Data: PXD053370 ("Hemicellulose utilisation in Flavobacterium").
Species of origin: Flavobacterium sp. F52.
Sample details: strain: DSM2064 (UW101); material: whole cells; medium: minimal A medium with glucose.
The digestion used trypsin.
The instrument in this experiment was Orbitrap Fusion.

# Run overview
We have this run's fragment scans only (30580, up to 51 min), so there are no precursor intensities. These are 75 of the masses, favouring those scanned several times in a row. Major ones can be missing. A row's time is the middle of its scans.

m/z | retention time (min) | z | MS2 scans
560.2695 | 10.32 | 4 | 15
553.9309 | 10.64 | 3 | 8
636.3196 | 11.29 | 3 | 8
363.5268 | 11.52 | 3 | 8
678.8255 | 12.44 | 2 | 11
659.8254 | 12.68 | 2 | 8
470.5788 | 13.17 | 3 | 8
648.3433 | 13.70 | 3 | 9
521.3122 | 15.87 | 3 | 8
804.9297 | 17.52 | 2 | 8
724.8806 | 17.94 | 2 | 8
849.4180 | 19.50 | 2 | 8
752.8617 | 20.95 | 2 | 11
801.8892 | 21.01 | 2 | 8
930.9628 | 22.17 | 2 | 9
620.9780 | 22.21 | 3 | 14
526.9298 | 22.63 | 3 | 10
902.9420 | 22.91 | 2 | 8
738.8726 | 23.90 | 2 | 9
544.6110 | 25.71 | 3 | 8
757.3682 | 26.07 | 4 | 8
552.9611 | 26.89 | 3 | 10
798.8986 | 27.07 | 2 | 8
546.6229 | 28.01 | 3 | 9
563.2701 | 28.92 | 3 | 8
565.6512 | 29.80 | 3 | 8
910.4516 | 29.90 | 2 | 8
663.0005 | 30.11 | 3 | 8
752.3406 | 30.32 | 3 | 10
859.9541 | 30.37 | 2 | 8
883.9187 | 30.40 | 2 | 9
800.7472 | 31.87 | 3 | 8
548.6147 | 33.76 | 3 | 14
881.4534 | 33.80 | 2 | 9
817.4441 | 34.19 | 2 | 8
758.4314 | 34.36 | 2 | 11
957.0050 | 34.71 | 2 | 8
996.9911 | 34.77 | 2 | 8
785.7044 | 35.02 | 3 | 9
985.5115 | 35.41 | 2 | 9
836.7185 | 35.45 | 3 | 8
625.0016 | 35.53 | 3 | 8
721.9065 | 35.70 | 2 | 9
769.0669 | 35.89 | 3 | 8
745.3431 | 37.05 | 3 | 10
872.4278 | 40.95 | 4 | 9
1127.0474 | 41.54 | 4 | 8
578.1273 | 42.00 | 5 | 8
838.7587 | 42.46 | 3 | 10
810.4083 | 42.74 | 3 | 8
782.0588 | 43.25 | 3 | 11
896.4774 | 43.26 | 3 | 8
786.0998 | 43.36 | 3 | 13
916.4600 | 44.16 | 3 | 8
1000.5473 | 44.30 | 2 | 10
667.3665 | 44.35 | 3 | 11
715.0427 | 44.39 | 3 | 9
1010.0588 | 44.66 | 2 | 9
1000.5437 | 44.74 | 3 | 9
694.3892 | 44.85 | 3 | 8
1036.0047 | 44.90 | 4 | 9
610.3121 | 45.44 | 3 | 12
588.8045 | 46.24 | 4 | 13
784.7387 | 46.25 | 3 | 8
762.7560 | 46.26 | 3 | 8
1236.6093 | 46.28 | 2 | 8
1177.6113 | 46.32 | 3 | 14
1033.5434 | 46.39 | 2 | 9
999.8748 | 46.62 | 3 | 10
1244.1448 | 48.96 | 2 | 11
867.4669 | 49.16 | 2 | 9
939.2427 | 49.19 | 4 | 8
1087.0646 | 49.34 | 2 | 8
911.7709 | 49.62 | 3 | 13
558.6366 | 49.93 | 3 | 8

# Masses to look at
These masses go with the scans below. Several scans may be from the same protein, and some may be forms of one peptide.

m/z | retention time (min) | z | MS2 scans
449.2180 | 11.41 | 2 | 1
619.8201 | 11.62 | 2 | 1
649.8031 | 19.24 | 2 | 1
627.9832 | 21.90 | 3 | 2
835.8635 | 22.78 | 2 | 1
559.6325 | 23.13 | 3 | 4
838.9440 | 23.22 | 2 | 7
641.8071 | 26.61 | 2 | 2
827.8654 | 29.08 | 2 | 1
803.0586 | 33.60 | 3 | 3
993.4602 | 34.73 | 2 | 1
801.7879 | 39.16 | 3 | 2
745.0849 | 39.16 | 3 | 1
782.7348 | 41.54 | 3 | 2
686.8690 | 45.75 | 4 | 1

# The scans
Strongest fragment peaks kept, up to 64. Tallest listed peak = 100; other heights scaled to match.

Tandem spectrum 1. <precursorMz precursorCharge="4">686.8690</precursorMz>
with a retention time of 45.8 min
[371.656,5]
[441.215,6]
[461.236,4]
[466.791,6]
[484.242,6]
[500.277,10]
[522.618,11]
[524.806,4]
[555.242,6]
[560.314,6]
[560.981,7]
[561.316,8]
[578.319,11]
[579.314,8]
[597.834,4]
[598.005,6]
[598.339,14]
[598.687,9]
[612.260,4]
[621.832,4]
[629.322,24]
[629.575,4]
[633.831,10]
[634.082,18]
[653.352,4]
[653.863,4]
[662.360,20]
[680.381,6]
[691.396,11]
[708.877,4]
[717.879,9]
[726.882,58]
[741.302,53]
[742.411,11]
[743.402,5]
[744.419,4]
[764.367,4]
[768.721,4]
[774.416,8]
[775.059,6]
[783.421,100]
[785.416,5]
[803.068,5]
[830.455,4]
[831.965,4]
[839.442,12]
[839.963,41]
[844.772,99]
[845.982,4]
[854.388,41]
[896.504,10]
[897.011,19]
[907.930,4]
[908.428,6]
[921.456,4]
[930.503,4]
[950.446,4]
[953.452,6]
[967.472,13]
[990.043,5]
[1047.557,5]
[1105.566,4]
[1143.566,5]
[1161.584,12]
Leading candidate: VIPIDDNGELIIEEFDKLLSDKTK (99%)
Protein: Cysteine desulfurase (NU08_0774, A0A444W2Z8, Flavobacterium anhuiense)
Fragment matches:
[371.656,5] "?"
[441.215,6] "?"
[461.236,4] "?"
[466.791,6] "y8++"
[484.242,6] "?"
[500.277,10] "?"
[522.618,11] "y13+++"
[524.806,4] "?"
[555.242,6] "internal-PIDDN"
[560.314,6] "y14+++"
[560.981,7] "?"
[561.316,8] "?"
[578.319,11] "y5+"
[579.314,8] "?"
[597.834,4] "y10++"
[598.005,6] "y15+++"
[598.339,14] "?"
[598.687,9] "?"
[612.260,4] "internal-PIDDNG"
[621.832,4] "?"
[629.322,24] "?"
[629.575,4] "?"
[633.831,10] "y22++++"
[634.082,18] "y22++++ 13C"
[653.352,4] "b6+"
[653.863,4] "?"
[662.360,20] "y11++"
[680.381,6] "?"
[691.396,11] "y6+"
[708.877,4] "?"
[717.879,9] "y12-H2O++"
[726.882,58] "y12++"
[741.302,53] "?"
[742.411,11] "?"
[743.402,5] "?"
[744.419,4] "?"
[764.367,4] "?"
[768.721,4] "?"
[774.416,8] "y13-H2O++"
[775.059,6] "?"
[783.421,100] "y13++"
[785.416,5] "?"
[803.068,5] "?"
[830.455,4] "?"
[831.965,4] "?"
[839.442,12] "?"
[839.963,41] "y14++"
[844.772,99] "y22+++"
[845.982,4] "?"
[854.388,41] "?"
[896.504,10] "y15++"
[897.011,19] "y15++ 13C"
[907.930,4] "?"
[908.428,6] "?"
[921.456,4] "?"
[930.503,4] "?"
[950.446,4] "?"
[953.452,6] "b9+"
[967.472,13] "?"
[990.043,5] "?"
[1047.557,5] "?"
[1105.566,4] "?"
[1143.566,5] "?"
[1161.584,12] "y20++"

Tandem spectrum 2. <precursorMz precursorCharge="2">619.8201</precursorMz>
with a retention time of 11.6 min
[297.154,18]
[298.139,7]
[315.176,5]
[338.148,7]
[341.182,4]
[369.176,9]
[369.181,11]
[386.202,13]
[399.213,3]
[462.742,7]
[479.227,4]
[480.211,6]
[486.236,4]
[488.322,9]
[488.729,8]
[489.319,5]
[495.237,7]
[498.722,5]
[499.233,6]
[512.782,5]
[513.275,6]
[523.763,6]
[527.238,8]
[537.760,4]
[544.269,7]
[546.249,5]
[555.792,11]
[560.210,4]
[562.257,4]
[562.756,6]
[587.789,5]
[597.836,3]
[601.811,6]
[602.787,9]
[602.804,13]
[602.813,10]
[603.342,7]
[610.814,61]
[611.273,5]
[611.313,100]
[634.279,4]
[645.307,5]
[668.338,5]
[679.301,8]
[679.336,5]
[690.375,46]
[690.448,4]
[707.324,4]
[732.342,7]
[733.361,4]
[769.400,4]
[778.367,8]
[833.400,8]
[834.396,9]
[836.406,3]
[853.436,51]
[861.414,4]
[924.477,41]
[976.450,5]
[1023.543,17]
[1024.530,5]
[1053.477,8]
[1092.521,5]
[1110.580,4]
Leading candidate: QSVAYSDKNVK (99%)
Protein: Transketolase, central region (NU08_3296, A0A444VW95, Flavobacterium anhuiense)
Fragment matches:
[297.154,18] "b3-H2O+"
[298.139,7] "b3-NH3+"
[315.176,5] "?"
[338.148,7] "?"
[341.182,4] "?"
[369.176,9] "b4-NH3+"
[369.181,11] "?"
[386.202,13] "b4+"
[399.213,3] "?"
[462.742,7] "y8++"
[479.227,4] "?"
[480.211,6] "?"
[486.236,4] "?"
[488.322,9] "y4+"
[488.729,8] "?"
[489.319,5] "?"
[495.237,7] "?"
[498.722,5] "?"
[499.233,6] "?"
[512.782,5] "?"
[513.275,6] "?"
[523.763,6] "?"
[527.238,8] "?"
[537.760,4] "b10-H2O++"
[544.269,7] "?"
[546.249,5] "?"
[555.792,11] "y10++"
[560.210,4] "?"
[562.257,4] "?"
[562.756,6] "?"
[587.789,5] "?"
[597.836,3] "?"
[601.811,6] "?"
[602.787,9] "?"
[602.804,13] "?"
[602.813,10] "?"
[603.342,7] "y5+"
[610.814,61] "precursor-H2O++"
[611.273,5] "?"
[611.313,100] "precursor-NH3++"
[634.279,4] "?"
[645.307,5] "?"
[668.338,5] "?"
[679.301,8] "?"
[679.336,5] "?"
[690.375,46] "y6+"
[690.448,4] "?"
[707.324,4] "?"
[732.342,7] "?"
[733.361,4] "?"
[769.400,4] "?"
[778.367,8] "?"
[833.400,8] "?"
[834.396,9] "?"
[836.406,3] "y7-NH3+"
[853.436,51] "y7+"
[861.414,4] "b8-H2O+"
[924.477,41] "y8+"
[976.450,5] "?"
[1023.543,17] "y9+"
[1024.530,5] "?"
[1053.477,8] "?"
[1092.521,5] "b10+"
[1110.580,4] "y10+"

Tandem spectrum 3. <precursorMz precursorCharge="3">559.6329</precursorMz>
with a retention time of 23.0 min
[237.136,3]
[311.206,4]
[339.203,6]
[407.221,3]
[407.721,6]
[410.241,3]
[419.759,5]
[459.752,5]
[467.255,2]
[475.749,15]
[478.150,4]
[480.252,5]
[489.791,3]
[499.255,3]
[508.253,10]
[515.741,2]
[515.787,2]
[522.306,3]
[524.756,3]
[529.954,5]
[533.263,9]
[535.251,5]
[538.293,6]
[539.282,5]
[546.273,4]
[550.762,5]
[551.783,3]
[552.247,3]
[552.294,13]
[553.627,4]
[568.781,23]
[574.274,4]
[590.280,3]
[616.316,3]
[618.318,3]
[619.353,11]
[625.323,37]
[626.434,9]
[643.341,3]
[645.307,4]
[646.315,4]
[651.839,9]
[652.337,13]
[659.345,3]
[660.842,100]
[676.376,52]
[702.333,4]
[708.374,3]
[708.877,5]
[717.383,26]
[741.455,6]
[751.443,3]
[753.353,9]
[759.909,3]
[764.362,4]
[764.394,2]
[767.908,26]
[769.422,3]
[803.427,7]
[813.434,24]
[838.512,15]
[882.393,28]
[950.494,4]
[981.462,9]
Leading candidate: AATIALADHHGPAYLR (99%)
Protein: Transketolase, central region (NU08_3296, A0A444VW95, Flavobacterium anhuiense)
Fragment matches:
[237.136,3] "?"
[311.206,4] "?"
[339.203,6] "b4-H2O+"
[407.221,3] "y7++"
[407.721,6] "?"
[410.241,3] "b5-H2O+"
[419.759,5] "?"
[459.752,5] "?"
[467.255,2] "?"
[475.749,15] "y8++"
[478.150,4] "?"
[480.252,5] "?"
[489.791,3] "?"
[499.255,3] "?"
[508.253,10] "?"
[515.741,2] "?"
[515.787,2] "?"
[522.306,3] "y4+"
[524.756,3] "?"
[529.954,5] "?"
[533.263,9] "y9++"
[535.251,5] "?"
[538.293,6] "?"
[539.282,5] "?"
[546.273,4] "?"
[550.762,5] "?"
[551.783,3] "?"
[552.247,3] "?"
[552.294,13] "?"
[553.627,4] "precursor-H2O+++"
[568.781,23] "y10++"
[574.274,4] "?"
[590.280,3] "?"
[616.316,3] "y11-H2O++"
[618.318,3] "?"
[619.353,11] "y5+"
[625.323,37] "y11++"
[626.434,9] "?"
[643.341,3] "?"
[645.307,4] "?"
[646.315,4] "?"
[651.839,9] "y12-H2O++"
[652.337,13] "y12-H2O++ 13C"
[659.345,3] "y6-NH3+"
[660.842,100] "y12++"
[676.376,52] "y6+"
[702.333,4] "?"
[708.374,3] "y13-H2O++"
[708.877,5] "y13-NH3++"
[717.383,26] "y13++"
[741.455,6] "?"
[751.443,3] "?"
[753.353,9] "?"
[759.909,3] "?"
[764.362,4] "?"
[764.394,2] "?"
[767.908,26] "y14++"
[769.422,3] "?"
[803.427,7] "y15++"
[813.434,24] "y7+"
[838.512,15] "?"
[882.393,28] "?"
[950.494,4] "y8+"
[981.462,9] "?"

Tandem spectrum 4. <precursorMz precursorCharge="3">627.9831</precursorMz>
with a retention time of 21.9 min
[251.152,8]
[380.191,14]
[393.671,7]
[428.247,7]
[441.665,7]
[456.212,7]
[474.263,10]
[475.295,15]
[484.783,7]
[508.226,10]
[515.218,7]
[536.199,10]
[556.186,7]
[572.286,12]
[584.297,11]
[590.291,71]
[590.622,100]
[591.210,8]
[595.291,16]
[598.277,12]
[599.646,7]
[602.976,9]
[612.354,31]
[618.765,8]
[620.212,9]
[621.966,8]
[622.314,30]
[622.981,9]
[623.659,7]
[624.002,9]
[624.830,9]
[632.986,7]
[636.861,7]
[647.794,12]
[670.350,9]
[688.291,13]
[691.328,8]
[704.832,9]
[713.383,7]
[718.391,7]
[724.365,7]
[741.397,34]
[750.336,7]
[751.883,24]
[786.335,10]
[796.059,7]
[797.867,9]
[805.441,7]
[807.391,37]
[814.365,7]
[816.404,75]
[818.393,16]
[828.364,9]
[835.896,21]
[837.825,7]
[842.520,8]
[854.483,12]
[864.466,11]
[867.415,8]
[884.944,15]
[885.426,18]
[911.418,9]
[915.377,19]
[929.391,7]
Leading candidate: IHEYENELLEHATKR (99%)
Protein: Cysteine desulfurase (NU08_0774, A0A444W2Z8, Flavobacterium anhuiense)
Fragment matches:
[251.152,8] "b2+"
[380.191,14] "b3+"
[393.671,7] "b6++"
[428.247,7] "?"
[441.665,7] "?"
[456.212,7] "?"
[474.263,10] "?"
[475.295,15] "y4+"
[484.783,7] "?"
[508.226,10] "?"
[515.218,7] "?"
[536.199,10] "internal-EYEN"
[556.186,7] "?"
[572.286,12] "?"
[584.297,11] "?"
[590.291,71] "y14+++"
[590.622,100] "y14+++ 13C"
[591.210,8] "?"
[595.291,16] "?"
[598.277,12] "?"
[599.646,7] "?"
[602.976,9] "?"
[612.354,31] "y5+"
[618.765,8] "?"
[620.212,9] "?"
[621.966,8] "?"
[622.314,30] "precursor-NH3+++"
[622.981,9] "?"
[623.659,7] "?"
[624.002,9] "?"
[624.830,9] "?"
[632.986,7] "?"
[636.861,7] "?"
[647.794,12] "?"
[670.350,9] "y11++"
[688.291,13] "?"
[691.328,8] "?"
[704.832,9] "?"
[713.383,7] "?"
[718.391,7] "?"
[724.365,7] "y6-NH3+"
[741.397,34] "y6+"
[750.336,7] "?"
[751.883,24] "y12++"
[786.335,10] "b6+"
[796.059,7] "?"
[797.867,9] "?"
[805.441,7] "?"
[807.391,37] "y13-H2O++"
[814.365,7] "?"
[816.404,75] "y13++"
[818.393,16] "?"
[828.364,9] "?"
[835.896,21] "?"
[837.825,7] "?"
[842.520,8] "?"
[854.483,12] "y7+"
[864.466,11] "?"
[867.415,8] "?"
[884.944,15] "y14++"
[885.426,18] "?"
[911.418,9] "?"
[915.377,19] "b7+"
[929.391,7] "?"

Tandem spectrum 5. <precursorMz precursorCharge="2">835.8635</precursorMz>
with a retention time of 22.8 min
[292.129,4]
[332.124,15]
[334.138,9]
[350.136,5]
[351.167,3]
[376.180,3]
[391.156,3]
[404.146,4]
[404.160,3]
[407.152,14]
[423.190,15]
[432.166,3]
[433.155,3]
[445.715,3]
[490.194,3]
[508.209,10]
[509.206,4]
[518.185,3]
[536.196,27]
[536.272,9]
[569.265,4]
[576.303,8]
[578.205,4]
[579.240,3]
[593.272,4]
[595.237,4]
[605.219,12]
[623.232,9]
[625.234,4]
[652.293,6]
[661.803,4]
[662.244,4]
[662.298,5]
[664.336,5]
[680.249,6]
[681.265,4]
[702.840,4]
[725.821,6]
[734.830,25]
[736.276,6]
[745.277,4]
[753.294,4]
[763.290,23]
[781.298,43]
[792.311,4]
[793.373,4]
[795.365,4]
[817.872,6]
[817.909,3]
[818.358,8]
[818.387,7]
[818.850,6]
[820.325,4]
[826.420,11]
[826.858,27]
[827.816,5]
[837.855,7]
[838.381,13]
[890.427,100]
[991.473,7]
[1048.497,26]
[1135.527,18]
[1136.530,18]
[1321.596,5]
Leading candidate: DSFGESGTPEQLM[+15.9949]EK (99%)
Protein: Transketolase, central region (NU08_3296, A0A444VW95, Flavobacterium anhuiense)
Fragment matches:
[292.129,4] "internal-SFG"
[332.124,15] "b3-H2O+"
[334.138,9] "internal-FGE"
[350.136,5] "b3+"
[351.167,3] "?"
[376.180,3] "?"
[391.156,3] "?"
[404.146,4] "?"
[404.160,3] "?"
[407.152,14] "b4+"
[423.190,15] "y3+"
[432.166,3] "?"
[433.155,3] "?"
[445.715,3] "y7++"
[490.194,3] "?"
[508.209,10] "?"
[509.206,4] "?"
[518.185,3] "b5-H2O+"
[536.196,27] "b5+"
[536.272,9] "y4+"
[569.265,4] "?"
[576.303,8] "?"
[578.205,4] "?"
[579.240,3] "?"
[593.272,4] "?"
[595.237,4] "a6+"
[605.219,12] "b6-H2O+"
[623.232,9] "b6+"
[625.234,4] "?"
[652.293,6] "y12-H2O++"
[661.803,4] "?"
[662.244,4] "b7-H2O+"
[662.298,5] "?"
[664.336,5] "y5+"
[680.249,6] "b7+"
[681.265,4] "?"
[702.840,4] "?"
[725.821,6] "y13-H2O++"
[734.830,25] "y13++"
[736.276,6] "?"
[745.277,4] "?"
[753.294,4] "?"
[763.290,23] "b8-H2O+"
[781.298,43] "b8+"
[792.311,4] "?"
[793.373,4] "y6+"
[795.365,4] "?"
[817.872,6] "?"
[817.909,3] "?"
[818.358,8] "?"
[818.387,7] "?"
[818.850,6] "?"
[820.325,4] "?"
[826.420,11] "?"
[826.858,27] "precursor-H2O++"
[827.816,5] "?"
[837.855,7] "?"
[838.381,13] "?"
[890.427,100] "y7+"
[991.473,7] "y8+"
[1048.497,26] "y9+"
[1135.527,18] "y10+"
[1136.530,18] "y10+ 13C"
[1321.596,5] "y12+"

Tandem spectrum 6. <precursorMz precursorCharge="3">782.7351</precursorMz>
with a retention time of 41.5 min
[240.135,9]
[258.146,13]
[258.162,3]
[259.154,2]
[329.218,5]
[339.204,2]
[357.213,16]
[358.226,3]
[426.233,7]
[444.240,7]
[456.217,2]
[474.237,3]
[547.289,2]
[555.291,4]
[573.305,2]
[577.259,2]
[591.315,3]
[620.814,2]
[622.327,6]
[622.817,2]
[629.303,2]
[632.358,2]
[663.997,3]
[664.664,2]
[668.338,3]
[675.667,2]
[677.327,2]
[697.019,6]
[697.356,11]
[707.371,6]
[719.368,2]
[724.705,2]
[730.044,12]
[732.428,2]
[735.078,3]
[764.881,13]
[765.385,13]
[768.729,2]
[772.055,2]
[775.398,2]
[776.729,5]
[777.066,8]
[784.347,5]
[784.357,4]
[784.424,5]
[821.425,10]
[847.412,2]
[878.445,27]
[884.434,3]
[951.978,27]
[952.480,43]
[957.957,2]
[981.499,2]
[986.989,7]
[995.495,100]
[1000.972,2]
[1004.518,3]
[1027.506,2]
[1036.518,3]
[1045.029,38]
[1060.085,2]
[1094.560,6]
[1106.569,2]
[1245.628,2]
Leading candidate: ASVVSFNIDGIHPYDVGSIIDK (99%)
Protein: Cysteine desulfurase (NU08_0774, A0A444W2Z8, Flavobacterium anhuiense)
Fragment matches:
[240.135,9] "b3-H2O+"
[258.146,13] "b3+"
[258.162,3] "?"
[259.154,2] "?"
[329.218,5] "a4+"
[339.204,2] "b4-H2O+"
[357.213,16] "b4+"
[358.226,3] "?"
[426.233,7] "b5-H2O+"
[444.240,7] "b5+"
[456.217,2] "?"
[474.237,3] "?"
[547.289,2] "?"
[555.291,4] "?"
[573.305,2] "b6-H2O+"
[577.259,2] "?"
[591.315,3] "b6+"
[620.814,2] "b12++"
[622.327,6] "?"
[622.817,2] "?"
[629.303,2] "?"
[632.358,2] "y6+"
[663.997,3] "?"
[664.664,2] "?"
[668.338,3] "?"
[675.667,2] "?"
[677.327,2] "?"
[697.019,6] "y19+++"
[697.356,11] "y19+++ 13C"
[707.371,6] "y13++"
[719.368,2] "?"
[724.705,2] "?"
[730.044,12] "y20+++"
[732.428,2] "?"
[735.078,3] "?"
[764.881,13] "y14++"
[765.385,13] "y14++ 13C"
[768.729,2] "?"
[772.055,2] "?"
[775.398,2] "?"
[776.729,5] "precursor-H2O+++"
[777.066,8] "precursor-NH3+++"
[784.347,5] "?"
[784.357,4] "?"
[784.424,5] "?"
[821.425,10] "y15++"
[847.412,2] "?"
[878.445,27] "y16++"
[884.434,3] "?"
[951.978,27] "y17++"
[952.480,43] "y17++ 13C"
[957.957,2] "?"
[981.499,2] "?"
[986.989,7] "y18-NH3++"
[995.495,100] "y18++"
[1000.972,2] "?"
[1004.518,3] "?"
[1027.506,2] "?"
[1036.518,3] "y19-NH3++"
[1045.029,38] "y19++"
[1060.085,2] "?"
[1094.560,6] "y20++"
[1106.569,2] "y10+"
[1245.628,2] "?"

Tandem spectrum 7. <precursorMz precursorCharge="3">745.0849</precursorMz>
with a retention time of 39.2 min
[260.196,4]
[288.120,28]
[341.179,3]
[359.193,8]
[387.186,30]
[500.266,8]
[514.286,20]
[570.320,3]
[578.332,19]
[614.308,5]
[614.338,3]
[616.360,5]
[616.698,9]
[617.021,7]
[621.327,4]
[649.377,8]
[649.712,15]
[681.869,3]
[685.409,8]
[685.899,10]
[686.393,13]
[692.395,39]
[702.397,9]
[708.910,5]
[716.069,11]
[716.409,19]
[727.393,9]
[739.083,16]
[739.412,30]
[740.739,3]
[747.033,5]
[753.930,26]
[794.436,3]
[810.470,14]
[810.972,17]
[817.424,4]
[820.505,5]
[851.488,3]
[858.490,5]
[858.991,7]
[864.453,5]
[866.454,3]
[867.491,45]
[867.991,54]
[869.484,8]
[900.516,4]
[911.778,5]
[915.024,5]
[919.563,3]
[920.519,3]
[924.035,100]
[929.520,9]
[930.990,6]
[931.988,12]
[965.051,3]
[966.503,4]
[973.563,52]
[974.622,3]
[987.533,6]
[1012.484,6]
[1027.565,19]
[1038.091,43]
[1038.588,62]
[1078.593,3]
Leading candidate: SAEVINIHTIKPLDEEAILK (99%)
Protein: Transketolase, central region (NU08_3296, A0A444VW95, Flavobacterium anhuiense)
Fragment matches:
[260.196,4] "y2+"
[288.120,28] "b3+"
[341.179,3] "?"
[359.193,8] "a4+"
[387.186,30] "b4+"
[500.266,8] "b5+"
[514.286,20] "y9++"
[570.320,3] "?"
[578.332,19] "y10++"
[614.308,5] "b6+"
[614.338,3] "?"
[616.360,5] "?"
[616.698,9] "?"
[617.021,7] "?"
[621.327,4] "?"
[649.377,8] "y17+++"
[649.712,15] "y17+++ 13C"
[681.869,3] "?"
[685.409,8] "y12++"
[685.899,10] "?"
[686.393,13] "?"
[692.395,39] "y18+++"
[702.397,9] "y6+"
[708.910,5] "b13++"
[716.069,11] "y19+++"
[716.409,19] "y19+++ 13C"
[727.393,9] "b7+"
[739.083,16] "precursor-H2O+++"
[739.412,30] "precursor-NH3+++"
[740.739,3] "?"
[747.033,5] "?"
[753.930,26] "y13++"
[794.436,3] "?"
[810.470,14] "y14++"
[810.972,17] "y14++ 13C"
[817.424,4] "y7+"
[820.505,5] "?"
[851.488,3] "?"
[858.490,5] "y15-H2O++"
[858.991,7] "y15-NH3++"
[864.453,5] "b8+"
[866.454,3] "?"
[867.491,45] "y15++"
[867.991,54] "y15++ 13C"
[869.484,8] "?"
[900.516,4] "?"
[911.778,5] "?"
[915.024,5] "y16-H2O++"
[919.563,3] "?"
[920.519,3] "?"
[924.035,100] "y16++"
[929.520,9] "?"
[930.990,6] "b17++"
[931.988,12] "?"
[965.051,3] "y17-NH3++"
[966.503,4] "?"
[973.563,52] "y17++"
[974.622,3] "?"
[987.533,6] "b18++"
[1012.484,6] "?"
[1027.565,19] "y9+"
[1038.091,43] "y18++"
[1038.588,62] "y18++ 13C"
[1078.593,3] "b10+"

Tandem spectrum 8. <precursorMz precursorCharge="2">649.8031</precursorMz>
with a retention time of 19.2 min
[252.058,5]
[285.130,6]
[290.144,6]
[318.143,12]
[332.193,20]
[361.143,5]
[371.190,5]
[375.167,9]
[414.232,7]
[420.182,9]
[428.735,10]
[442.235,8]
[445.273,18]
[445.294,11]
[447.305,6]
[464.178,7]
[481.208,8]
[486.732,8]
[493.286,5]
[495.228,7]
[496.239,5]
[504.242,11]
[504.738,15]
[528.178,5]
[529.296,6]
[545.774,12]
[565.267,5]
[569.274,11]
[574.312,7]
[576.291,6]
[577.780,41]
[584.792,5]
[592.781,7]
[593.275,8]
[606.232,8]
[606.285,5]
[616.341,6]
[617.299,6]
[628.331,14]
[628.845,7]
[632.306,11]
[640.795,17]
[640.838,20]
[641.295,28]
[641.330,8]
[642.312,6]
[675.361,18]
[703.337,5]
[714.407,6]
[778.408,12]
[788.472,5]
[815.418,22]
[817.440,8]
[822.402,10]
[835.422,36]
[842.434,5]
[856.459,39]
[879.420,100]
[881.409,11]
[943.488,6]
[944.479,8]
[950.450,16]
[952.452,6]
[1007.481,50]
Leading candidate: SGFGAGM[+15.9949]TELGQK (99%)
Protein: Transketolase, central region (NU08_3296, A0A444VW95, Flavobacterium anhuiense)
Fragment matches:
[252.058,5] "?"
[285.130,6] "?"
[290.144,6] "?"
[318.143,12] "?"
[332.193,20] "y3+"
[361.143,5] "?"
[371.190,5] "?"
[375.167,9] "?"
[414.232,7] "?"
[420.182,9] "b5+"
[428.735,10] "?"
[442.235,8] "?"
[445.273,18] "y4+"
[445.294,11] "?"
[447.305,6] "?"
[464.178,7] "?"
[481.208,8] "?"
[486.732,8] "?"
[493.286,5] "?"
[495.228,7] "y10-H2O++"
[496.239,5] "?"
[504.242,11] "y10++"
[504.738,15] "?"
[528.178,5] "?"
[529.296,6] "?"
[545.774,12] "y11-CH4SO++"
[565.267,5] "?"
[569.274,11] "y11-NH3++"
[574.312,7] "y5+"
[576.291,6] "?"
[577.780,41] "y11++"
[584.792,5] "?"
[592.781,7] "?"
[593.275,8] "?"
[606.232,8] "b7-H2O+"
[606.285,5] "y12++"
[616.341,6] "?"
[617.299,6] "?"
[628.331,14] "?"
[628.845,7] "?"
[632.306,11] "?"
[640.795,17] "precursor-H2O++"
[640.838,20] "?"
[641.295,28] "precursor-NH3++"
[641.330,8] "?"
[642.312,6] "?"
[675.361,18] "y6+"
[703.337,5] "?"
[714.407,6] "?"
[778.408,12] "?"
[788.472,5] "?"
[815.418,22] "y8-CH4SO+"
[817.440,8] "?"
[822.402,10] "y7+"
[835.422,36] "?"
[842.434,5] "?"
[856.459,39] "?"
[879.420,100] "y8+"
[881.409,11] "?"
[943.488,6] "?"
[944.479,8] "?"
[950.450,16] "y9+"
[952.452,6] "?"
[1007.481,50] "y10+"

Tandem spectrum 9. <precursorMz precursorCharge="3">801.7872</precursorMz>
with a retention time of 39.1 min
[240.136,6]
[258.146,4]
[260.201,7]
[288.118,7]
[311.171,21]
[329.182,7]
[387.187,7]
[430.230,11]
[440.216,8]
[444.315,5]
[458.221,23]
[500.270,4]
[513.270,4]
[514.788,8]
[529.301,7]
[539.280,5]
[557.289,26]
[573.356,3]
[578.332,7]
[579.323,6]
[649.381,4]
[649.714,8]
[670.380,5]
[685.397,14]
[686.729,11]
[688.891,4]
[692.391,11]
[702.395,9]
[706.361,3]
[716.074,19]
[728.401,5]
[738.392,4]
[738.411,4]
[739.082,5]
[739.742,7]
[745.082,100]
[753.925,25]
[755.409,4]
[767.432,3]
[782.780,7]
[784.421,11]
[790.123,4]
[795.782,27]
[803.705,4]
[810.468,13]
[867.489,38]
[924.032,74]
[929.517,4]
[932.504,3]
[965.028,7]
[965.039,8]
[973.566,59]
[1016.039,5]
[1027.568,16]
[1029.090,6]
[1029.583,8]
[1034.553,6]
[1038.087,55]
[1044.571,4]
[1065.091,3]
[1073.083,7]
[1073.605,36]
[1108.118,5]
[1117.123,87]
Against scan 7, this peptide measures about 170.11 Da heavier. The peaks in common include that scan's y12++, y13++, y14++, y15++, y16++, y17++, y18++ and y19+++. Moved by the same mass: that scan's b3+ to 458.221 (b5+ here), b4+ to 557.289 (b6+ here), b5+ to 670.380 (b7+ here), b6+ to 784.421 (b8+ here), b8+ to 1034.553 (b10+ here).
Leading candidate: GISAEVINIHTIKPLDEEAILK (99%)
Protein: Transketolase, central region (NU08_3296, A0A444VW95, Flavobacterium anhuiense)
Fragment matches:
[240.136,6] "b3-H2O+"
[258.146,4] "b3+"
[260.201,7] "y2+"
[288.118,7] "internal-SAE"
[311.171,21] "b4-H2O+"
[329.182,7] "b4+"
[387.187,7] "internal-SAEV"
[430.230,11] "a5+"
[440.216,8] "b5-H2O+"
[444.315,5] "y4+"
[458.221,23] "b5+"
[500.270,4] "?"
[513.270,4] "?"
[514.788,8] "?"
[529.301,7] "?"
[539.280,5] "b6-H2O+"
[557.289,26] "b6+"
[573.356,3] "y5+"
[578.332,7] "y10++"
[579.323,6] "?"
[649.381,4] "?"
[649.714,8] "?"
[670.380,5] "b7+"
[685.397,14] "y12++"
[686.729,11] "?"
[688.891,4] "b13++"
[692.391,11] "?"
[702.395,9] "y6+"
[706.361,3] "?"
[716.074,19] "y19+++"
[728.401,5] "?"
[738.392,4] "?"
[738.411,4] "?"
[739.082,5] "?"
[739.742,7] "?"
[745.082,100] "y20+++"
[753.925,25] "y13++"
[755.409,4] "?"
[767.432,3] "?"
[782.780,7] "y21+++"
[784.421,11] "b8+"
[790.123,4] "?"
[795.782,27] "precursor-H2O+++"
[803.705,4] "?"
[810.468,13] "y14++"
[867.489,38] "y15++"
[924.032,74] "y16++"
[929.517,4] "?"
[932.504,3] "?"
[965.028,7] "?"
[965.039,8] "y17-NH3++"
[973.566,59] "y17++"
[1016.039,5] "b19++"
[1027.568,16] "y9+"
[1029.090,6] "y18-H2O++"
[1029.583,8] "y18-NH3++"
[1034.553,6] "b10+"
[1038.087,55] "y18++"
[1044.571,4] "?"
[1065.091,3] "y19-NH3++"
[1073.083,7] "?"
[1073.605,36] "y19++"
[1108.118,5] "y20-H2O++"
[1117.123,87] "y20++"

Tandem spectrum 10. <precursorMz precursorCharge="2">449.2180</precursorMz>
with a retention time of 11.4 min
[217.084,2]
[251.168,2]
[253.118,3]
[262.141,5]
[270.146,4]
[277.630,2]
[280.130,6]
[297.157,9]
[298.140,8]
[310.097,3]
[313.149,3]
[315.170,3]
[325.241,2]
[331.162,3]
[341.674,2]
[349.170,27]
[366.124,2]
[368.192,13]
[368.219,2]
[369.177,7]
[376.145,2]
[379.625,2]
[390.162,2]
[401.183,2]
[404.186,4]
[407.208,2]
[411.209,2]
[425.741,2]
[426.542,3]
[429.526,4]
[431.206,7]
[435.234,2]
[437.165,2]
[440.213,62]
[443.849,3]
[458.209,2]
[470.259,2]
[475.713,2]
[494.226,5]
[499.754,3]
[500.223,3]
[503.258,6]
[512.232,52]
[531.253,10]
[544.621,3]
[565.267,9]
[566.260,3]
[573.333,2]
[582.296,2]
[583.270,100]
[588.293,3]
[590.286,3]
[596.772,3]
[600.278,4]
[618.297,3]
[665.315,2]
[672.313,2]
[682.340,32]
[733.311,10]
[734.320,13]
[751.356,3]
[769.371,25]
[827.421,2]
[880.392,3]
Relative to scan 2, the neutral mass is about 341.20 Da lighter. Shifted by that mass: that scan's y5+ to 262.141 (y2+ here), y6+ to 349.170 (y3+ here), y7+ to 512.232 (y4+ here), y8+ to 583.270 (y5+ here), y9+ to 682.340 (y6+ here).
Leading candidate: QSVAYSDK (99%)
Protein: Transketolase, central region (NU08_3296, A0A444VW95, Flavobacterium anhuiense)
Fragment matches:
[217.084,2] "?"
[251.168,2] "?"
[253.118,3] "?"
[262.141,5] "y2+"
[270.146,4] "?"
[277.630,2] "?"
[280.130,6] "?"
[297.157,9] "b3-H2O+"
[298.140,8] "b3-NH3+"
[310.097,3] "?"
[313.149,3] "?"
[315.170,3] "b3+"
[325.241,2] "?"
[331.162,3] "y3-H2O+"
[341.674,2] "y6++"
[349.170,27] "y3+"
[366.124,2] "?"
[368.192,13] "b4-H2O+"
[368.219,2] "?"
[369.177,7] "b4-NH3+"
[376.145,2] "?"
[379.625,2] "?"
[390.162,2] "?"
[401.183,2] "?"
[404.186,4] "?"
[407.208,2] "?"
[411.209,2] "?"
[425.741,2] "?"
[426.542,3] "?"
[429.526,4] "?"
[431.206,7] "?"
[435.234,2] "?"
[437.165,2] "internal-AYSD"
[440.213,62] "precursor-H2O++"
[443.849,3] "?"
[458.209,2] "?"
[470.259,2] "?"
[475.713,2] "?"
[494.226,5] "y4-H2O+"
[499.754,3] "?"
[500.223,3] "?"
[503.258,6] "?"
[512.232,52] "y4+"
[531.253,10] "b5-H2O+"
[544.621,3] "?"
[565.267,9] "y5-H2O+"
[566.260,3] "?"
[573.333,2] "?"
[582.296,2] "?"
[583.270,100] "y5+"
[588.293,3] "?"
[590.286,3] "?"
[596.772,3] "?"
[600.278,4] "?"
[618.297,3] "b6-H2O+"
[665.315,2] "y6-NH3+"
[672.313,2] "?"
[682.340,32] "y6+"
[733.311,10] "b7-H2O+"
[734.320,13] "?"
[751.356,3] "y7-H2O+"
[769.371,25] "y7+"
[827.421,2] "?"
[880.392,3] "?"

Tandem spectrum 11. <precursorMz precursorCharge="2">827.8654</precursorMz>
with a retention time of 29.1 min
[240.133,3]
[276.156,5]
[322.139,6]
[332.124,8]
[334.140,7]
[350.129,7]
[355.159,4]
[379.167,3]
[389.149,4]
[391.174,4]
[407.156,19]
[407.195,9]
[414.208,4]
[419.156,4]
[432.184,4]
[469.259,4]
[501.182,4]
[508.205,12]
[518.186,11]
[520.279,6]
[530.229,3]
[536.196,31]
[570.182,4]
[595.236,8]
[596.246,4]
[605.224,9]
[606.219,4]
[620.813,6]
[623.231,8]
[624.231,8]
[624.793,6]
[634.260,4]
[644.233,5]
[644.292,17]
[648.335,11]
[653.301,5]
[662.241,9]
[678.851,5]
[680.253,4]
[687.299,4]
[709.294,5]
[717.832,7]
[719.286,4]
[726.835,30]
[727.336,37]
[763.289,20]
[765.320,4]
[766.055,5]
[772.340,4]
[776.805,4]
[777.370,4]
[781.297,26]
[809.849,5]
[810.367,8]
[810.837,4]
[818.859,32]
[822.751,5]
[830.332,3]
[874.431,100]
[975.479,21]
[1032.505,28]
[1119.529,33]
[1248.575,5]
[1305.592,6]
Relative to scan 5, this peptide measures about 16.00 Da lighter. Recurring here: that scan's b3+, b4+, b5+, b6+, b7+ and b8+. Shifted by that mass: that scan's y3+ to 407.195, y4+ to 520.279, y5+ to 648.335, y6+ to 777.370, y7+ to 874.431.
Leading candidate: DSFGESGTPEQLMEK (99%)
Protein: Transketolase, central region (NU08_3296, A0A444VW95, Flavobacterium anhuiense)
Fragment matches:
[240.133,3] "?"
[276.156,5] "y2+"
[322.139,6] "a3+"
[332.124,8] "b3-H2O+"
[334.140,7] "internal-FGE"
[350.129,7] "b3+"
[355.159,4] "internal-PEQ"
[379.167,3] "?"
[389.149,4] "b4-H2O+"
[391.174,4] "?"
[407.156,19] "b4+"
[407.195,9] "y3+"
[414.208,4] "?"
[419.156,4] "?"
[432.184,4] "?"
[469.259,4] "?"
[501.182,4] "?"
[508.205,12] "a5+"
[518.186,11] "b5-H2O+"
[520.279,6] "y4+"
[530.229,3] "?"
[536.196,31] "b5+"
[570.182,4] "?"
[595.236,8] "a6+"
[596.246,4] "?"
[605.224,9] "b6-H2O+"
[606.219,4] "?"
[620.813,6] "?"
[623.231,8] "b6+"
[624.231,8] "?"
[624.793,6] "y11++"
[634.260,4] "?"
[644.233,5] "?"
[644.292,17] "y12-H2O++"
[648.335,11] "y5+"
[653.301,5] "y12++"
[662.241,9] "b7-H2O+"
[678.851,5] "?"
[680.253,4] "b7+"
[687.299,4] "?"
[709.294,5] "?"
[717.832,7] "y13-H2O++"
[719.286,4] "?"
[726.835,30] "y13++"
[727.336,37] "y13++ 13C"
[763.289,20] "b8-H2O+"
[765.320,4] "?"
[766.055,5] "?"
[772.340,4] "?"
[776.805,4] "?"
[777.370,4] "y6+"
[781.297,26] "b8+"
[809.849,5] "?"
[810.367,8] "?"
[810.837,4] "?"
[818.859,32] "precursor-H2O++"
[822.751,5] "?"
[830.332,3] "?"
[874.431,100] "y7+"
[975.479,21] "y8+"
[1032.505,28] "y9+"
[1119.529,33] "y10+"
[1248.575,5] "y11+"
[1305.592,6] "y12+"

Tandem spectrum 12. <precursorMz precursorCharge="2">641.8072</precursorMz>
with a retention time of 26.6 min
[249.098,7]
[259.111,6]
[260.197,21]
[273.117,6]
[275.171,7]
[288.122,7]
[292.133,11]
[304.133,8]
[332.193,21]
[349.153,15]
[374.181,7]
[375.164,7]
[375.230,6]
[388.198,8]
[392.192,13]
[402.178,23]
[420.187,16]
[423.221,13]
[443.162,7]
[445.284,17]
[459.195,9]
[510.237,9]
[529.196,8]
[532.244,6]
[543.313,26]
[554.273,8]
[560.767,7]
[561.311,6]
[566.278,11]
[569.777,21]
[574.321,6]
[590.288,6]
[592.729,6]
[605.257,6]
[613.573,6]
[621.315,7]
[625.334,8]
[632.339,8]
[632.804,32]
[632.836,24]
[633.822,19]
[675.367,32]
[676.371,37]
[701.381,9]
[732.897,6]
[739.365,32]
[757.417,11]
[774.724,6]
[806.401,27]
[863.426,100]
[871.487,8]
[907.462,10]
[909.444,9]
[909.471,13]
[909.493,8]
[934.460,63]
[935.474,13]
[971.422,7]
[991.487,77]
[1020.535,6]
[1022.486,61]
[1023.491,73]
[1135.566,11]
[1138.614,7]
Against scan 8, this peptide measures about 15.99 Da lighter. Recurring here: scan 8's b5+, y3+, y4+, y5+ and y6+. Shifted by that mass, divided by the ion's charge: that scan's y7+ to 806.401, y8+ to 863.426, y9+ to 934.460, y10+ to 991.487, y11++ to 569.777.
Leading candidate: SGFGAGMTELGQK (99%)
Protein: Transketolase, central region (NU08_3296, A0A444VW95, Flavobacterium anhuiense)
Fragment matches:
[249.098,7] "?"
[259.111,6] "?"
[260.197,21] "?"
[273.117,6] "?"
[275.171,7] "y2+"
[288.122,7] "?"
[292.133,11] "b3+"
[304.133,8] "?"
[332.193,21] "y3+"
[349.153,15] "b4+"
[374.181,7] "?"
[375.164,7] "?"
[375.230,6] "?"
[388.198,8] "?"
[392.192,13] "a5+"
[402.178,23] "b5-H2O+"
[420.187,16] "b5+"
[423.221,13] "?"
[443.162,7] "?"
[445.284,17] "y4+"
[459.195,9] "b6-H2O+"
[510.237,9] "?"
[529.196,8] "?"
[532.244,6] "?"
[543.313,26] "?"
[554.273,8] "?"
[560.767,7] "y11-H2O++"
[561.311,6] "?"
[566.278,11] "?"
[569.777,21] "y11++"
[574.321,6] "y5+"
[590.288,6] "?"
[592.729,6] "?"
[605.257,6] "?"
[613.573,6] "?"
[621.315,7] "?"
[625.334,8] "?"
[632.339,8] "?"
[632.804,32] "precursor-H2O++"
[632.836,24] "?"
[633.822,19] "?"
[675.367,32] "y6+"
[676.371,37] "?"
[701.381,9] "?"
[732.897,6] "?"
[739.365,32] "?"
[757.417,11] "?"
[774.724,6] "?"
[806.401,27] "y7+"
[863.426,100] "y8+"
[871.487,8] "?"
[907.462,10] "?"
[909.444,9] "?"
[909.471,13] "?"
[909.493,8] "?"
[934.460,63] "y9+"
[935.474,13] "?"
[971.422,7] "?"
[991.487,77] "y10+"
[1020.535,6] "?"
[1022.486,61] "?"
[1023.491,73] "?"
[1135.566,11] "?"
[1138.614,7] "?"

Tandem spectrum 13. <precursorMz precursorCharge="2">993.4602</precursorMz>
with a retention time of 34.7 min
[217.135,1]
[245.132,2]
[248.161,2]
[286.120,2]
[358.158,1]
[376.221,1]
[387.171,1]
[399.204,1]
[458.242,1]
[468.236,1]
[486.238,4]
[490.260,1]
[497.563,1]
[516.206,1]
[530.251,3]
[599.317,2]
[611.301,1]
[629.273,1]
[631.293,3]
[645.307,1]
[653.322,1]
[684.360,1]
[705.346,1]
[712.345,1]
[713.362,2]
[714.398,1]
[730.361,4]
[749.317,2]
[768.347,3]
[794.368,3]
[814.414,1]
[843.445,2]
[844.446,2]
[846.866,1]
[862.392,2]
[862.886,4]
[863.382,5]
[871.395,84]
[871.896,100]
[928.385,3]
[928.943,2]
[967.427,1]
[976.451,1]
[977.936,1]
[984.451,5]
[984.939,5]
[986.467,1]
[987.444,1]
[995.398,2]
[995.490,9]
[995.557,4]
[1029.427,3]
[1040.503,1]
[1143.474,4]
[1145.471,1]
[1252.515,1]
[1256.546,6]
Leading candidate: MLPGMTVINTC[+57.0215]DYNQTK (99%)
Protein: Transketolase, central region (NU08_3296, A0A444VW95, Flavobacterium anhuiense)
Fragment matches:
[217.135,1] "a2+"
[245.132,2] "b2+"
[248.161,2] "y2+"
[286.120,2] "internal-PGM"
[358.158,1] "?"
[376.221,1] "y3+"
[387.171,1] "internal-PGMT"
[399.204,1] "b4+"
[458.242,1] "?"
[468.236,1] "?"
[486.238,4] "internal-PGMTV"
[490.260,1] "y4+"
[497.563,1] "?"
[516.206,1] "?"
[530.251,3] "b5+"
[599.317,2] "internal-PGMTVI"
[611.301,1] "?"
[629.273,1] "?"
[631.293,3] "b6+"
[645.307,1] "?"
[653.322,1] "y5+"
[684.360,1] "?"
[705.346,1] "?"
[712.345,1] "b7-H2O+"
[713.362,2] "?"
[714.398,1] "?"
[730.361,4] "b7+"
[749.317,2] "?"
[768.347,3] "y6+"
[794.368,3] "y13++"
[814.414,1] "?"
[843.445,2] "b8+"
[844.446,2] "?"
[846.866,1] "?"
[862.392,2] "y15-H2O++"
[862.886,4] "y15-NH3++"
[863.382,5] "y15-NH3++ 13C"
[871.395,84] "y15++"
[871.896,100] "y15++ 13C"
[928.385,3] "y7+"
[928.943,2] "?"
[967.427,1] "?"
[976.451,1] "?"
[977.936,1] "?"
[984.451,5] "precursor-H2O++"
[984.939,5] "precursor-NH3++"
[986.467,1] "?"
[987.444,1] "?"
[995.398,2] "?"
[995.490,9] "?"
[995.557,4] "?"
[1029.427,3] "y8+"
[1040.503,1] "?"
[1143.474,4] "y9+"
[1145.471,1] "?"
[1252.515,1] "?"
[1256.546,6] "y10+"

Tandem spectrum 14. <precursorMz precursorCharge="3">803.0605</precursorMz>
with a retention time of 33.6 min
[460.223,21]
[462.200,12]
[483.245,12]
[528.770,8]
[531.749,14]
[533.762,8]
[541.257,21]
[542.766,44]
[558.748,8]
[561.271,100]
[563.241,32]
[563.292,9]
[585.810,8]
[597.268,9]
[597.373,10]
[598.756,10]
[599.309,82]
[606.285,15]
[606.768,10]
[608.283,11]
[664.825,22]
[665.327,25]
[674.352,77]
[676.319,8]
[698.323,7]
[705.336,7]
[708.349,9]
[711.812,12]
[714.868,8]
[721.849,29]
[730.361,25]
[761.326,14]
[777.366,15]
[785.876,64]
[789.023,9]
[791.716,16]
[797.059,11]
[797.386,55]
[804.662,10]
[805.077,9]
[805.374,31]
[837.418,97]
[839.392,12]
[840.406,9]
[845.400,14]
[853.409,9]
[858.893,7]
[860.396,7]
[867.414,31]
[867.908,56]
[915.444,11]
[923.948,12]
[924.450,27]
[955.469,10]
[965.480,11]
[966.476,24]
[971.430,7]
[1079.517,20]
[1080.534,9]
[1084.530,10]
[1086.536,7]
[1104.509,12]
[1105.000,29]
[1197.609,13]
Leading candidate: IVLRDENDELMNQYLTNNGR (99%)
Fragment matches:
[460.223,21] "y4+"
[462.200,12] "?"
[483.245,12] "y8++"
[528.770,8] "?"
[531.749,14] "y9-NH3++"
[533.762,8] "b9-H2O++"
[541.257,21] "?"
[542.766,44] "b9++"
[558.748,8] "?"
[561.271,100] "y5+"
[563.241,32] "?"
[563.292,9] "?"
[585.810,8] "?"
[597.268,9] "y10-NH3++"
[597.373,10] "b5+"
[598.756,10] "?"
[599.309,82] "b10++"
[606.285,15] "?"
[606.768,10] "?"
[608.283,11] "?"
[664.825,22] "b11++"
[665.327,25] "b11++ 13C"
[674.352,77] "y6+"
[676.319,8] "?"
[698.323,7] "?"
[705.336,7] "?"
[708.349,9] "?"
[711.812,12] "?"
[714.868,8] "?"
[721.849,29] "b12++"
[730.361,25] "?"
[761.326,14] "?"
[777.366,15] "b13-NH3++"
[785.876,64] "b13++"
[789.023,9] "?"
[791.716,16] "?"
[797.059,11] "precursor-H2O+++"
[797.386,55] "precursor-NH3+++"
[804.662,10] "?"
[805.077,9] "?"
[805.374,31] "?"
[837.418,97] "y7+"
[839.392,12] "?"
[840.406,9] "?"
[845.400,14] "?"
[853.409,9] "?"
[858.893,7] "b14-NH3++"
[860.396,7] "?"
[867.414,31] "b14++"
[867.908,56] "b14++ 13C"
[915.444,11] "b15-NH3++"
[923.948,12] "b15++"
[924.450,27] "?"
[955.469,10] "b8+"
[965.480,11] "y8+"
[966.476,24] "?"
[971.430,7] "?"
[1079.517,20] "y9+"
[1080.534,9] "?"
[1084.530,10] "b9+"
[1086.536,7] "?"
[1104.509,12] "?"
[1105.000,29] "?"
[1197.609,13] "b10+"

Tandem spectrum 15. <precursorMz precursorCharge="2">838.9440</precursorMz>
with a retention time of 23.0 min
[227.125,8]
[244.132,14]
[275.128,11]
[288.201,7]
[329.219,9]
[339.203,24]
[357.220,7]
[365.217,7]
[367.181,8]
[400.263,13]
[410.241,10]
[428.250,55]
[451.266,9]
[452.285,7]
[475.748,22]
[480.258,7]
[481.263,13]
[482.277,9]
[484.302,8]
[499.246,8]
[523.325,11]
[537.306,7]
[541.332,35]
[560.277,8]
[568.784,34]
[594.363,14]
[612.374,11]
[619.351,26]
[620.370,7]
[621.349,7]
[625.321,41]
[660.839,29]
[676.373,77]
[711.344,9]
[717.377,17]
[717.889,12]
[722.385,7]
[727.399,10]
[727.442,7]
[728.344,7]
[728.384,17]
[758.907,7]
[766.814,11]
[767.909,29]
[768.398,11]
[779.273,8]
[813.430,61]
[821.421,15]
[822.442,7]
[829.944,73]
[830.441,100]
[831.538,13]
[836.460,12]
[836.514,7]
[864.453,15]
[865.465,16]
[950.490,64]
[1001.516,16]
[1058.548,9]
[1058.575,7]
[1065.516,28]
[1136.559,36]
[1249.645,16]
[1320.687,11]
The same neutral mass as scan 3, at another charge and at about the same time. Shared peaks include scan 3's y7+, y8+, y8++, y10++, y11++, y12++, y13++ and y14++.
Leading candidate: AATIALADHHGPAYLR (99%)
Protein: Transketolase, central region (NU08_3296, A0A444VW95, Flavobacterium anhuiense)
Fragment matches:
[227.125,8] "?"
[244.132,14] "b3+"
[275.128,11] "?"
[288.201,7] "y2+"
[329.219,9] "a4+"
[339.203,24] "b4-H2O+"
[357.220,7] "b4+"
[365.217,7] "?"
[367.181,8] "?"
[400.263,13] "?"
[410.241,10] "b5-H2O+"
[428.250,55] "b5+"
[451.266,9] "y3+"
[452.285,7] "?"
[475.748,22] "y8++"
[480.258,7] "?"
[481.263,13] "?"
[482.277,9] "?"
[484.302,8] "?"
[499.246,8] "?"
[523.325,11] "b6-H2O+"
[537.306,7] "?"
[541.332,35] "b6+"
[560.277,8] "y10-NH3++"
[568.784,34] "y10++"
[594.363,14] "b7-H2O+"
[612.374,11] "b7+"
[619.351,26] "y5+"
[620.370,7] "?"
[621.349,7] "?"
[625.321,41] "y11++"
[660.839,29] "y12++"
[676.373,77] "y6+"
[711.344,9] "?"
[717.377,17] "y13++"
[717.889,12] "?"
[722.385,7] "?"
[727.399,10] "b8+"
[727.442,7] "?"
[728.344,7] "?"
[728.384,17] "?"
[758.907,7] "y14-H2O++"
[766.814,11] "?"
[767.909,29] "y14++"
[768.398,11] "?"
[779.273,8] "?"
[813.430,61] "y7+"
[821.421,15] "?"
[822.442,7] "?"
[829.944,73] "precursor-H2O++"
[830.441,100] "precursor-NH3++"
[831.538,13] "?"
[836.460,12] "a9+"
[836.514,7] "?"
[864.453,15] "b9+"
[865.465,16] "?"
[950.490,64] "y8+"
[1001.516,16] "b10+"
[1058.548,9] "b11+"
[1058.575,7] "?"
[1065.516,28] "y9+"
[1136.559,36] "y10+"
[1249.645,16] "y11+"
[1320.687,11] "y12+"

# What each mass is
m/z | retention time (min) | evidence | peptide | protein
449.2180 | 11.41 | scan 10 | QSVAYSDK | Transketolase, central region (A0A444VW95)
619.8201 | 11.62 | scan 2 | QSVAYSDKNVK | Transketolase, central region (A0A444VW95)
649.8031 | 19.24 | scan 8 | SGFGAGM[+15.9949]TELGQK | Transketolase, central region (A0A444VW95)
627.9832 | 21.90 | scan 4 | IHEYENELLEHATKR | Cysteine desulfurase (A0A444W2Z8)
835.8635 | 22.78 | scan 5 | DSFGESGTPEQLM[+15.9949]EK | Transketolase, central region (A0A444VW95)
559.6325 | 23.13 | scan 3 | AATIALADHHGPAYLR | Transketolase, central region (A0A444VW95)
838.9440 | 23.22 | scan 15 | AATIALADHHGPAYLR | Transketolase, central region (A0A444VW95)
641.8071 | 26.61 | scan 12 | SGFGAGMTELGQK | Transketolase, central region (A0A444VW95)
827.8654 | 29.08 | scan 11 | DSFGESGTPEQLMEK | Transketolase, central region (A0A444VW95)
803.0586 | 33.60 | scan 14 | IVLRDENDELMNQYLTNNGR | -
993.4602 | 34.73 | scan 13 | MLPGMTVINTC[+57.0215]DYNQTK | Transketolase, central region (A0A444VW95)
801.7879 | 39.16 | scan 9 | GISAEVINIHTIKPLDEEAILK | Transketolase, central region (A0A444VW95)
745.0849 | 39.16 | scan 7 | SAEVINIHTIKPLDEEAILK | Transketolase, central region (A0A444VW95)
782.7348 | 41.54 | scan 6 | ASVVSFNIDGIHPYDVGSIIDK | Cysteine desulfurase (A0A444W2Z8)
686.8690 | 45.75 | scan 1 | VIPIDDNGELIIEEFDKLLSDKTK | Cysteine desulfurase (A0A444W2Z8)

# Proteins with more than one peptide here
- Scans 1, 4 and 6: 3 peptides of Cysteine desulfurase (NU08_0774, A0A444W2Z8, Flavobacterium anhuiense). These scans cover residues 141-164, 299-313 and 330-351 of its 404 residues.
- Scans 2, 3, 5, 7, 8, 9, 10, 11, 12, 13 and 15: 8 peptides of Transketolase, central region (NU08_3296, A0A444VW95, Flavobacterium anhuiense). These scans cover residues 14-26, 97-107, 135-167, 220-241 and 284-298 of its 317 residues.